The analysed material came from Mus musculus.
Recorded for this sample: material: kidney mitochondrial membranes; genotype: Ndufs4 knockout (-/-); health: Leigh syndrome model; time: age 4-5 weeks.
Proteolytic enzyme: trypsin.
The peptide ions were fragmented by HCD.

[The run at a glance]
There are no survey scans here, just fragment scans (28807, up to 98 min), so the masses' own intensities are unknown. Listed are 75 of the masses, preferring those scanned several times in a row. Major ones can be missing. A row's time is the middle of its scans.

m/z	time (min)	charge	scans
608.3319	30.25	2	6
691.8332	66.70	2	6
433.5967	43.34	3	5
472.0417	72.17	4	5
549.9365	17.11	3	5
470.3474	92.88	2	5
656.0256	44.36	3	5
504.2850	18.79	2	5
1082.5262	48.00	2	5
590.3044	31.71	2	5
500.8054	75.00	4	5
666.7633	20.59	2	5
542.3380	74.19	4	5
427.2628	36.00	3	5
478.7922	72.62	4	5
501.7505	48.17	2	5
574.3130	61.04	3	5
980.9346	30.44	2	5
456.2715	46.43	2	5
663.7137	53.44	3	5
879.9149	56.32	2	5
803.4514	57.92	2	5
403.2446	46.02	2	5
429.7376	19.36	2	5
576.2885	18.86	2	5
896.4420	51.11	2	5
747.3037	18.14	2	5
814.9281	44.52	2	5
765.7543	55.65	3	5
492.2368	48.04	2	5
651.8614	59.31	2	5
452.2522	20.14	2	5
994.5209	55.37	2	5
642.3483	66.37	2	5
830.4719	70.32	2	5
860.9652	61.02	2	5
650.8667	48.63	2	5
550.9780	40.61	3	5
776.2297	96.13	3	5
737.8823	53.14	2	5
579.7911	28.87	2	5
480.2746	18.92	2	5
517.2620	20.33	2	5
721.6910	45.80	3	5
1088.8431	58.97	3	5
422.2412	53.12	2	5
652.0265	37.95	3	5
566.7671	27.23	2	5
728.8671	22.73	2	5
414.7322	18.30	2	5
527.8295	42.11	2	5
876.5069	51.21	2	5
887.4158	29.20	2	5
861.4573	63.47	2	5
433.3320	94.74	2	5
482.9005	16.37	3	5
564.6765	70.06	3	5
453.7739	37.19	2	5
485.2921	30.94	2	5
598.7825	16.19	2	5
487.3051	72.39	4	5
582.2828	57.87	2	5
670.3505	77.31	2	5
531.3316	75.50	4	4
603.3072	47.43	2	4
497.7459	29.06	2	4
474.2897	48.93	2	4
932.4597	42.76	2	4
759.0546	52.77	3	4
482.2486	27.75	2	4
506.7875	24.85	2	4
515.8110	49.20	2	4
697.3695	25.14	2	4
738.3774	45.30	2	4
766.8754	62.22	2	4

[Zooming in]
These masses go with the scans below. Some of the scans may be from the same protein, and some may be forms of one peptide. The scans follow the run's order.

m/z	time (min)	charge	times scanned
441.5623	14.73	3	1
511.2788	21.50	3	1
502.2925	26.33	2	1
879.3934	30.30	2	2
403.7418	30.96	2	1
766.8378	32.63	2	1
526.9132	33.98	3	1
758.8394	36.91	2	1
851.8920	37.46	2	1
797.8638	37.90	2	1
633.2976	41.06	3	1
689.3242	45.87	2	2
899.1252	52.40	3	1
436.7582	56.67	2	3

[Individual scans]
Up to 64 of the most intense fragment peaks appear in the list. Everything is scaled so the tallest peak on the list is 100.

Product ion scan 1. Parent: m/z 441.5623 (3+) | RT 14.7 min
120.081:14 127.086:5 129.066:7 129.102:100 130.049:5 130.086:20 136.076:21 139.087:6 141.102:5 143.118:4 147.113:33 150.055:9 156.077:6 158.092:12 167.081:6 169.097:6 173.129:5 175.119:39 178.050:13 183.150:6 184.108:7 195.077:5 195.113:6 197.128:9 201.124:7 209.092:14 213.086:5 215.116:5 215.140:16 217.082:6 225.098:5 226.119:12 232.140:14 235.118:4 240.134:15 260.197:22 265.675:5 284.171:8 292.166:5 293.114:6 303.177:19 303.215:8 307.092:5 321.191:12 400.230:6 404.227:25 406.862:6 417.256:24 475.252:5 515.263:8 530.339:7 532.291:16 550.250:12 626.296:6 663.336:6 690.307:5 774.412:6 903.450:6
Assignment: KYEELQQTAGR, probability 99%
Protein: Keratin, type II cytoskeletal 5 (Krt5, Q922U2) (or a close relative), a common contaminant
Matched peaks: 175.119 y1; 232.140 y2; 303.177 y3; 404.227 y4; 532.291 y5; 292.166 b2; 550.250 b4; 663.336 b5; 158.092 y1-NH3; 215.116 y2-NH3; 515.263 y5-NH3; 136.076 imm. Y

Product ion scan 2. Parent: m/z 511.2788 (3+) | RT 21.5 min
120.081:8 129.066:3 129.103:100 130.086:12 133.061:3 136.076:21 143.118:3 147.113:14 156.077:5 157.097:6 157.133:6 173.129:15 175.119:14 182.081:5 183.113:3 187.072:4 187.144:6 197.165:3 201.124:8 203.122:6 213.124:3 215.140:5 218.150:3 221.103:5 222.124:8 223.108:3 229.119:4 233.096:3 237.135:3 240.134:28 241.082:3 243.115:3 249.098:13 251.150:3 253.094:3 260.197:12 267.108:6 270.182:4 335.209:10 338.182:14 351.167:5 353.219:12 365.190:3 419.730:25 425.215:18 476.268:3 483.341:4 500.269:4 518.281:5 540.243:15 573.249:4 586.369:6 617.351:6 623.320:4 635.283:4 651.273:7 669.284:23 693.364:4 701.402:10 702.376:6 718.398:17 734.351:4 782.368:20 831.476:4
Assignment: KEEGEKLTVEELK, probability 99%
Protein: Organic anion transporter 3 (Slc22a8, O88909)
Matched peaks: 147.113 y1; 260.197 y2; 518.281 y4; 617.351 y5; 718.398 y6; 831.476 y7; 573.249 b5; 693.364 b12++; 129.103 y1-H2O; 130.086 y1-NH3; 500.269 y4-H2O; 240.134 b2-H2O

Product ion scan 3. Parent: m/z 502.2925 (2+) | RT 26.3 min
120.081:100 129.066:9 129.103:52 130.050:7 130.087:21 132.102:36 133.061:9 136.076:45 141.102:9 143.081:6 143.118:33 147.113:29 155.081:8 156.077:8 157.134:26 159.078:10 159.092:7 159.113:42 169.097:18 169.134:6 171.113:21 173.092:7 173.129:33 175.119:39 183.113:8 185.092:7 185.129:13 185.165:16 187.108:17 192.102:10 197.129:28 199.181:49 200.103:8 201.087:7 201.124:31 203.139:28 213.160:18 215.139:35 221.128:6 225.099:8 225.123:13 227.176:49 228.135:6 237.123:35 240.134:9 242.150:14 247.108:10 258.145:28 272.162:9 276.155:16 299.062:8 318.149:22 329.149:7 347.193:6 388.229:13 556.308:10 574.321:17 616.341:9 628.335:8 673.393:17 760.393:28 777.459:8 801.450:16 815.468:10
Assignment: KGSITSVQAI, probability 80%
Protein: ATP synthase F(1) complex catalytic subunit beta, mitochondrial (Atp5f1b, P56480), if the peptide is right
Matched peaks: 132.102 y1; 203.139 y2; 574.321 b6; 673.393 b7; 801.450 b8; 185.129 y2-H2O; 169.097 b2-NH3; 556.308 b6-H2O

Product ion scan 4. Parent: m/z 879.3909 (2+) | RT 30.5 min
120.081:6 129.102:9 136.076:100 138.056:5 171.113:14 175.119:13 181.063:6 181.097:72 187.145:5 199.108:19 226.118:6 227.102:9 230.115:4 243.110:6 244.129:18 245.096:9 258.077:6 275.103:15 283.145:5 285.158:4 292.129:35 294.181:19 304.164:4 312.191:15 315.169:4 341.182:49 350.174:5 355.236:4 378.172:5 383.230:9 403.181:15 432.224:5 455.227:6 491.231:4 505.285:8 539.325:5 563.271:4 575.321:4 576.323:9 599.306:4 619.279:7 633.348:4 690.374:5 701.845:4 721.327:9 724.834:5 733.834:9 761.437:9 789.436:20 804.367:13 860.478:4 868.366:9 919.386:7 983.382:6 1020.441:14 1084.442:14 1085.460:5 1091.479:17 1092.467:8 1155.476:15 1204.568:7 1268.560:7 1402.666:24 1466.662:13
Assignment: YQPTLATDM[+15.9949]GTMQER, probability 90%
Protein: ATP synthase F(1) complex catalytic subunit beta, mitochondrial (Atp5f1b, P56480)
Matched peaks: 175.119 y1; 304.164 y2; 432.224 y3; 721.327 y6; 868.366 y7; 1084.442 y9; 1155.476 y10; 1268.560 y11; 1466.662 y13; 733.834 y13++; 292.129 b2; 804.367 y7-CH4SO; 1091.479 y10-CH4SO; 1204.568 y11-CH4SO; 1402.666 y13-CH4SO; 724.834 y13-H2O++; 275.103 b2-NH3; 1020.441 b9-NH3; 294.181 internal PTL-H2O; 312.191 internal PTL; 383.230 internal PTLA; 599.306 internal PTLATD; 136.076 imm. Y

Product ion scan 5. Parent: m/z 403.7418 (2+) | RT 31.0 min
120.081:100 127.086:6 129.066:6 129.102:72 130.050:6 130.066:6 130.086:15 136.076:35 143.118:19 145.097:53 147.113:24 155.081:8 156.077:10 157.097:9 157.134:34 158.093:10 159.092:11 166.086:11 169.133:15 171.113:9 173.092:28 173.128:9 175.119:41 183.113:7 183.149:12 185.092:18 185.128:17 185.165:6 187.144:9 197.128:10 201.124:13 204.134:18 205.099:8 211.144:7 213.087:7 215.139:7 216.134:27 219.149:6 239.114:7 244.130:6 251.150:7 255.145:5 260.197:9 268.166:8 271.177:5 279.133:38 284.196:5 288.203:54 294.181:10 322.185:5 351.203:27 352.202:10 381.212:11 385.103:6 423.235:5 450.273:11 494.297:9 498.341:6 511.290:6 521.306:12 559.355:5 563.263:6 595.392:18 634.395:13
Assignment: TALAVFGK, probability 99%
Protein: Organic anion transporter 3 (Slc22a8, O88909)
Matched peaks: 147.113 y1; 204.134 y2; 351.203 y3; 450.273 y4; 521.306 y5; 634.395 y6; 173.092 b2; 129.102 y1-H2O; 130.086 y1-NH3; 155.081 b2-H2O; 268.166 b3-H2O; 145.097 a2; 284.196 internal LAV; 120.081 imm. F

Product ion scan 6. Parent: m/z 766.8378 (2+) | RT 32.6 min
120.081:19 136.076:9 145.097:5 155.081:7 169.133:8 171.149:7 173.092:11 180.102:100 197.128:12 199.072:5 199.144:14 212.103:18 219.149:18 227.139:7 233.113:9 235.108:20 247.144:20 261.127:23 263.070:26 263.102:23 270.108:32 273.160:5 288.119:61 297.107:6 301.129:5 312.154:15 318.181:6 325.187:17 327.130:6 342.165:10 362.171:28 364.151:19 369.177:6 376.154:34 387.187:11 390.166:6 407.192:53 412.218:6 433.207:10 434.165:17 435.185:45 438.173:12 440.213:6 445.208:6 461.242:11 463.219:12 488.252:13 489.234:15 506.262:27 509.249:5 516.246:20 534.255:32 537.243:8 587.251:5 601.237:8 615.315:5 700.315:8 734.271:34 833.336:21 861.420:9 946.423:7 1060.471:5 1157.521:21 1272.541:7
Assignment: IM[+15.9949]DPNIVGNEHYD, probability 99%
Protein: ATP synthase F(1) complex catalytic subunit beta, mitochondrial (Atp5f1b, P56480)
Matched peaks: 297.107 y2; 434.165 y3; 734.271 y6; 833.336 y7; 946.423 y8; 1060.471 y9; 1157.521 y10; 1272.541 y11; 261.127 b2; 376.154 b3; 587.251 b5; 700.315 b12++; 197.128 b2-CH4SO; 312.154 b3-CH4SO; 136.076 imm. Y

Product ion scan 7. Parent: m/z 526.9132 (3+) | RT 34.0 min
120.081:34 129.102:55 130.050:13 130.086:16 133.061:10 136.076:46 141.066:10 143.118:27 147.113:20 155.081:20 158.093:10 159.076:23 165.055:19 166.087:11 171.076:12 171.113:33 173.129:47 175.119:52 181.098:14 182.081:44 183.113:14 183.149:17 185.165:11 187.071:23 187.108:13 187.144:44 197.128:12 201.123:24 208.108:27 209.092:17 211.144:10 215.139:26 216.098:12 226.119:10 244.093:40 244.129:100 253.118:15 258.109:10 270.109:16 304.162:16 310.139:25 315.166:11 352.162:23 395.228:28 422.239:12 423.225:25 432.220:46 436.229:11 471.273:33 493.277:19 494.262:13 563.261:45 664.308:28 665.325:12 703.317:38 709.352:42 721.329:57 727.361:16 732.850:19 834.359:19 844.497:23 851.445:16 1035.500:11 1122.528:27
Against scan 4, the neutral mass is about 179.05 Da lighter. Shared peaks include scan 4's y1, y2, y3 and y6.
Assignment: QPTLATDMGTMQER, probability 99%
Protein: ATP synthase F(1) complex catalytic subunit beta, mitochondrial (Atp5f1b, P56480)
Matched peaks: 175.119 y1; 304.162 y2; 432.220 y3; 563.261 y4; 664.308 y5; 721.329 y6; 226.119 b2; 727.361 b7; 158.093 y1-NH3; 703.317 y6-H2O; 352.162 y6-H2O++; 834.359 y7-H2O; 208.108 b2-H2O; 209.092 b2-NH3; 310.139 b3-NH3; 422.239 b4-H2O; 423.225 b4-NH3; 493.277 b5-H2O; 494.262 b5-NH3; 709.352 b7-H2O

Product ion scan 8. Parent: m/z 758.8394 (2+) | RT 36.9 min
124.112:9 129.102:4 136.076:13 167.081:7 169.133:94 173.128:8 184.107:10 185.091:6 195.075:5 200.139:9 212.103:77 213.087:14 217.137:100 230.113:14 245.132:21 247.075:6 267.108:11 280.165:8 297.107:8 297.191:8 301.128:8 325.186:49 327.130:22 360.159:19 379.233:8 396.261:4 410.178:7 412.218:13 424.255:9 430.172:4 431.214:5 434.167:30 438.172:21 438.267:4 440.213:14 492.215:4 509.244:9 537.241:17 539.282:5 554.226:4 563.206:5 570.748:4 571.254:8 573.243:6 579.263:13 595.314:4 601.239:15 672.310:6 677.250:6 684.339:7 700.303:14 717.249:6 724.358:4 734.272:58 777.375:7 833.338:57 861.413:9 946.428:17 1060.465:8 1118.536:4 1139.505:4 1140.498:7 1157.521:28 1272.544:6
Relative to scan 6, this peptide measures about 16.00 Da lighter. The peaks in common include that scan's y2, y3, y6, y7, y8, y9, y10 and y11. Shifted by that mass: that scan's b2 to 245.132, b3 to 360.159, b5 to 571.254.
Assignment: IMDPNIVGNEHYD, probability 99%
Protein: ATP synthase F(1) complex catalytic subunit beta, mitochondrial (Atp5f1b, P56480)
Matched peaks: 297.107 y2; 434.167 y3; 563.206 y4; 677.250 y5; 734.272 y6; 833.338 y7; 946.428 y8; 1060.465 y9; 1157.521 y10; 579.263 y10++; 1272.544 y11; 245.132 b2; 360.159 b3; 571.254 b5; 684.339 b6; 717.249 y6-NH3; 1139.505 y10-H2O; 1140.498 y10-NH3; 570.748 y10-NH3++; 554.226 b5-NH3; 217.137 a2; 184.107 internal PN-CO; 185.091 internal DP-CO; 212.103 internal PN; 213.087 internal DP; 247.075 internal MD; 267.108 internal EH; 301.128 internal HY; 325.186 internal PNI; 327.130 internal DPN; 424.255 internal PNIV; 430.172 internal EHY; 438.172 internal GNEH; 440.213 internal DPNI; 595.314 internal PNIVGN; 136.076 imm. Y

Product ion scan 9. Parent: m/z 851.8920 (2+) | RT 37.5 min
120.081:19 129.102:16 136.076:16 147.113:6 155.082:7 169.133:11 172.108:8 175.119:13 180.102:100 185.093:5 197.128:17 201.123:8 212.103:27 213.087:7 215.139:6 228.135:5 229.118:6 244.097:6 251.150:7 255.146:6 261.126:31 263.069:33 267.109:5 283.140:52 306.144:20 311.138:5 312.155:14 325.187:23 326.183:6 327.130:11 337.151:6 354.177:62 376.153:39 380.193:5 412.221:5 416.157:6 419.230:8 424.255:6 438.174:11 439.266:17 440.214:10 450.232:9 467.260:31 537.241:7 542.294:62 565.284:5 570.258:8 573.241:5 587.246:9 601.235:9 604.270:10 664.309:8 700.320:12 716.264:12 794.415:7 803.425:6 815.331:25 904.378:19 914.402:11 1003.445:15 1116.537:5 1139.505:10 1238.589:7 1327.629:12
Compared with scan 6, the neutral mass is about 170.11 Da heavier. Shared peaks include that scan's b2, b3 and b5. Moved by the same mass: scan 6's y3 to 604.270 (y5 here), y6 to 904.378 (y8 here), y7 to 1003.445 (y9 here), y8 to 1116.537 (y10 here), y10 to 1327.629 (y12 here).
Assignment: IM[+15.9949]DPNIVGNEHYDVA, probability 80%
Protein: ATP synthase F(1) complex catalytic subunit beta, mitochondrial (Atp5f1b, P56480), if the peptide is right
Matched peaks: 604.270 y5; 904.378 y8; 1003.445 y9; 1116.537 y10; 1327.629 y12; 664.309 y12++; 261.126 b2; 376.153 b3; 587.246 b5; 700.320 b6; 197.128 b2-CH4SO; 312.155 b3-CH4SO; 136.076 imm. Y

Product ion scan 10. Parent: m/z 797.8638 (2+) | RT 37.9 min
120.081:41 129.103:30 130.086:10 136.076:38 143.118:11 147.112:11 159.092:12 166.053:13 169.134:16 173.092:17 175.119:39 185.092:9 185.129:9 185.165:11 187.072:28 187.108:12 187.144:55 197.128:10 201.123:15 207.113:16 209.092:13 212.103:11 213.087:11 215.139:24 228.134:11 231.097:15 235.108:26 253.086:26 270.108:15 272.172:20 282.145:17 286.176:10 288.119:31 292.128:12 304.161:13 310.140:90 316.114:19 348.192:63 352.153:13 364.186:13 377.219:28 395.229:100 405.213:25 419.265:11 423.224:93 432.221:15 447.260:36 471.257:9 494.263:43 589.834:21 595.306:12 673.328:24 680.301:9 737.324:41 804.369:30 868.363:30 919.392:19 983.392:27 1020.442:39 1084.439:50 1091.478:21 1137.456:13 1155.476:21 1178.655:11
Compared with scan 7, this peptide measures about 16.00 Da heavier. The peaks in common include scan 7's y1, y2 and y3. Shifted by that mass: that scan's y5 to 680.301, y6 to 737.324.
Assignment: QPTLATDMGTM[+15.9949]QER, probability 99%
Protein: ATP synthase F(1) complex catalytic subunit beta, mitochondrial (Atp5f1b, P56480)
Matched peaks: 175.119 y1; 304.161 y2; 432.221 y3; 680.301 y5; 737.324 y6; 868.363 y7; 983.392 y8; 1084.439 y9; 1155.476 y10; 673.328 y6-CH4SO; 804.369 y7-CH4SO; 919.392 y8-CH4SO; 1020.442 y9-CH4SO; 1091.478 y10-CH4SO; 1137.456 y10-H2O; 209.092 b2-NH3; 310.140 b3-NH3; 423.224 b4-NH3; 494.263 b5-NH3; 595.306 b6-NH3; 270.108 internal ATD-H2O; 286.176 internal TLA; 288.119 internal ATD

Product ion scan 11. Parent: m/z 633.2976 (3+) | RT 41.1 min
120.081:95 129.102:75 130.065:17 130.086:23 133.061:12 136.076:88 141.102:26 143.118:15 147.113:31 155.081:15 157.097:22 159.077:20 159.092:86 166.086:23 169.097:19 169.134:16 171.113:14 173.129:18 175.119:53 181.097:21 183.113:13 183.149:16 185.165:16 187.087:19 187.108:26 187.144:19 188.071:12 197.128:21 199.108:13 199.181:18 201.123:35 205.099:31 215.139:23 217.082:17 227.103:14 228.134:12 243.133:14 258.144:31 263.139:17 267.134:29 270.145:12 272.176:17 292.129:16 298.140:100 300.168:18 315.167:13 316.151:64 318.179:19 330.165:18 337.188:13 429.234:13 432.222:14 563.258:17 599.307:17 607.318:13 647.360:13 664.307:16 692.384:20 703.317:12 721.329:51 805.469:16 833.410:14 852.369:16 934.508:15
Compared with scan 7, this peptide measures about 319.15 Da heavier. The peaks in common include scan 7's y1, y3, y4, y5 and y6.
Assignment: VGYQPTLATDMGTMQER, probability 90%
Protein: ATP synthase F(1) complex catalytic subunit beta, mitochondrial (Atp5f1b, P56480)
Matched peaks: 175.119 y1; 432.222 y3; 563.258 y4; 664.307 y5; 721.329 y6; 852.369 y7; 157.097 b2; 703.317 y6-H2O; 129.102 a2; 599.307 internal PTLATD; 136.076 imm. Y

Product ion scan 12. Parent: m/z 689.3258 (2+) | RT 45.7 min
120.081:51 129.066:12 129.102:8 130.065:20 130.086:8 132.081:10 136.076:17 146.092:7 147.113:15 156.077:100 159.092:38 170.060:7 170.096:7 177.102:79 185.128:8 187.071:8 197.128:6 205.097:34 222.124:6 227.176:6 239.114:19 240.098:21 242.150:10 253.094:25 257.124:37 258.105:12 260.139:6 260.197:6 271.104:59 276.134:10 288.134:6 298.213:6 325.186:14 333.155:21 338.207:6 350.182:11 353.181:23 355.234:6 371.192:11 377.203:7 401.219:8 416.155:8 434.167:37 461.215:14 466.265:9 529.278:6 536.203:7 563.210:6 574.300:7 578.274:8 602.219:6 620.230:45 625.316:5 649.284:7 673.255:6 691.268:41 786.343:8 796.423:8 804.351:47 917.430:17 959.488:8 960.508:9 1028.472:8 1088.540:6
Assignment: GFQQILAGEYDH, probability 99%
Protein: ATP synthase F(1) complex catalytic subunit beta, mitochondrial (Atp5f1b, P56480)
Matched peaks: 156.077 y1; 271.104 y2; 434.167 y3; 563.210 y4; 620.230 y5; 691.268 y6; 804.351 y7; 917.430 y8; 205.097 b2; 333.155 b3; 461.215 b4; 574.300 b5; 253.094 y2-H2O; 416.155 y3-H2O; 602.219 y5-H2O; 673.255 y6-H2O; 786.343 y7-H2O; 1028.472 y9-NH3; 578.274 y10-H2O++; 177.102 a2; 129.066 internal AG; 185.128 internal LA; 187.071 internal GE; 227.176 internal IL; 242.150 internal QI; 257.124 internal QQ; 276.134 internal FQ; 298.213 internal ILA; 355.234 internal QIL; 371.192 internal LAGE; 120.081 imm. F; 136.076 imm. Y

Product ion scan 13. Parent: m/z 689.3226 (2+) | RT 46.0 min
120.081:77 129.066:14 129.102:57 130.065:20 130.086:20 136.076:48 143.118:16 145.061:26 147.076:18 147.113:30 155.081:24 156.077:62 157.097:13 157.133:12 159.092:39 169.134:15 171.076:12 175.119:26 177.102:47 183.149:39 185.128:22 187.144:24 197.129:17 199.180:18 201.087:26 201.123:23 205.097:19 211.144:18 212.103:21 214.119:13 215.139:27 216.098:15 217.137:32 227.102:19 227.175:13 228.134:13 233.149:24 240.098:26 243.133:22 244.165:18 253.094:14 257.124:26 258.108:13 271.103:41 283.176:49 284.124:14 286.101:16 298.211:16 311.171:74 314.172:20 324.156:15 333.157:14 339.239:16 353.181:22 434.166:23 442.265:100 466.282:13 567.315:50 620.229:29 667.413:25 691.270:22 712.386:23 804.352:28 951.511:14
Same precursor as scan 12 and at about the same time. Recurring here: scan 12's b2, b3, y1, y2, y3, y5, y6 and y7.
Assignment: GFQQILAGEYDH, probability 99%
Protein: ATP synthase F(1) complex catalytic subunit beta, mitochondrial (Atp5f1b, P56480)
Matched peaks: 156.077 y1; 271.103 y2; 434.166 y3; 620.229 y5; 691.270 y6; 804.352 y7; 205.097 b2; 333.157 b3; 253.094 y2-H2O; 177.102 a2; 240.098 internal AGE-H2O; 258.108 internal AGE; 298.211 internal ILA; 120.081 imm. F; 136.076 imm. Y

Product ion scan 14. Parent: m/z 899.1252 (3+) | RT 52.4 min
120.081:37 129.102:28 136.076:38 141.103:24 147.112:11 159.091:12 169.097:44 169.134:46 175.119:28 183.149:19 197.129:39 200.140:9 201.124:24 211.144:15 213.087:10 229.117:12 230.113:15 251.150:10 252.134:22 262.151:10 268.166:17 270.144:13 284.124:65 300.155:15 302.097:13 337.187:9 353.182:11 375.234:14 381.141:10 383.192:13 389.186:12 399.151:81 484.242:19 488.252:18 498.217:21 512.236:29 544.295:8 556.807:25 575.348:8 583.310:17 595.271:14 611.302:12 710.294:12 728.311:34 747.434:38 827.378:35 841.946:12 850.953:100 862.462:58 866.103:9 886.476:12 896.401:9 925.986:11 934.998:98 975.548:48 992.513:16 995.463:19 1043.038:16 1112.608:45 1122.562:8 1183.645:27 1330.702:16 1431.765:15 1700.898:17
Assignment: VPADDLTDPAPATTFAHLDATTVLSR, probability 99%
Protein: ATP synthase F(1) complex catalytic subunit beta, mitochondrial (Atp5f1b, P56480)
Matched peaks: 175.119 y1; 262.151 y2; 375.234 y3; 575.348 y5; 747.434 y7; 862.462 y8; 975.548 y9; 1112.608 y10; 556.807 y10++; 1183.645 y11; 1330.702 y12; 1431.765 y13; 1700.898 y16; 850.953 y16++; 886.476 y17++; 934.998 y18++; 992.513 y19++; 1043.038 y20++; 866.103 y25+++; 197.129 b2; 268.166 b3; 383.192 b4; 498.217 b5; 611.302 b6; 827.378 b8; 995.463 b10; 841.946 y16-H2O++; 925.986 y18-H2O++; 169.134 a2; 583.310 a6; 141.103 internal PA-CO; 169.097 internal PA; 201.124 internal TV; 213.087 internal DP; 229.117 internal DL; 251.150 internal HL; 252.134 internal PAT-H2O; 270.144 internal PAT; 284.124 internal PAD; 300.155 internal LDA; 302.097 internal ADD; 337.187 internal PAPA; 399.151 internal PADD; 512.236 internal PADDL; 120.081 imm. F

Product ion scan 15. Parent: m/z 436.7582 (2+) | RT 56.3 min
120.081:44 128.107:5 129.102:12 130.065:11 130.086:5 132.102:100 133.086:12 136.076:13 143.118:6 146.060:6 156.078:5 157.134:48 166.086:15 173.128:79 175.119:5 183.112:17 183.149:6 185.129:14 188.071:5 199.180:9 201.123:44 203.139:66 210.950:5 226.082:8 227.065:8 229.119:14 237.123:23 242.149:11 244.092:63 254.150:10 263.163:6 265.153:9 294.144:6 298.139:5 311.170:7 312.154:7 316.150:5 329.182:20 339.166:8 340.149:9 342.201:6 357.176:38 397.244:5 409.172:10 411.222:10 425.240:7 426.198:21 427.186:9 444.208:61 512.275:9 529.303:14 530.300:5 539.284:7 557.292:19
Assignment: SLQDIIAI, probability 99%
Protein: ATP synthase F(1) complex catalytic subunit beta, mitochondrial (Atp5f1b, P56480)
Matched peaks: 132.102 y1; 203.139 y2; 201.123 b2; 329.182 b3; 444.208 b4; 557.292 b5; 185.129 y2-H2O; 183.112 b2-H2O; 311.170 b3-H2O; 312.154 b3-NH3; 426.198 b4-H2O; 427.186 b4-NH3; 539.284 b5-H2O; 173.128 a2; 229.119 internal DI; 242.149 internal LQ; 244.092 internal QD; 342.201 internal DII; 357.176 internal LQD

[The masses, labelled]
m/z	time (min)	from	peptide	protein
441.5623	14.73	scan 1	KYEELQQTAGR	Krt5 (or a close relative), a contaminant
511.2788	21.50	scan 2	KEEGEKLTVEELK	Slc22a8
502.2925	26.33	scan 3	KGSITSVQAI (uncertain)	Atp5f1b, if the peptide is right
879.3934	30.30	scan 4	YQPTLATDM[+15.9949]GTMQER	Atp5f1b
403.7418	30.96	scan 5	TALAVFGK	Slc22a8
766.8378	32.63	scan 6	IM[+15.9949]DPNIVGNEHYD	Atp5f1b
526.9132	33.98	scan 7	QPTLATDMGTMQER	Atp5f1b
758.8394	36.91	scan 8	IMDPNIVGNEHYD	Atp5f1b
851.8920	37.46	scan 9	IM[+15.9949]DPNIVGNEHYDVA (uncertain)	Atp5f1b, if the peptide is right
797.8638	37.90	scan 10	QPTLATDMGTM[+15.9949]QER	Atp5f1b
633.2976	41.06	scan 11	VGYQPTLATDMGTMQER	Atp5f1b
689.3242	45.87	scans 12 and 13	GFQQILAGEYDH	Atp5f1b
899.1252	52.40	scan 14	VPADDLTDPAPATTFAHLDATTVLSR	Atp5f1b
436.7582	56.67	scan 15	SLQDIIAI	Atp5f1b

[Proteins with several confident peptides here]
- Scans 2 and 5: 2 peptides of Organic anion transporter 3 (Slc22a8, O88909). These scans cover residues 286-298 and 412-419 of its 537 residues.
- Scans 4, 6, 7, 8, 10, 11, 12, 13, 14 and 15: 7 peptides of ATP synthase F(1) complex catalytic subunit beta, mitochondrial (Atp5f1b, P56480). These scans cover residues 329-345, 362-387, 407-419, 433-440 and 490-501 of its 529 residues. Scans 3 and 9 may belong here too.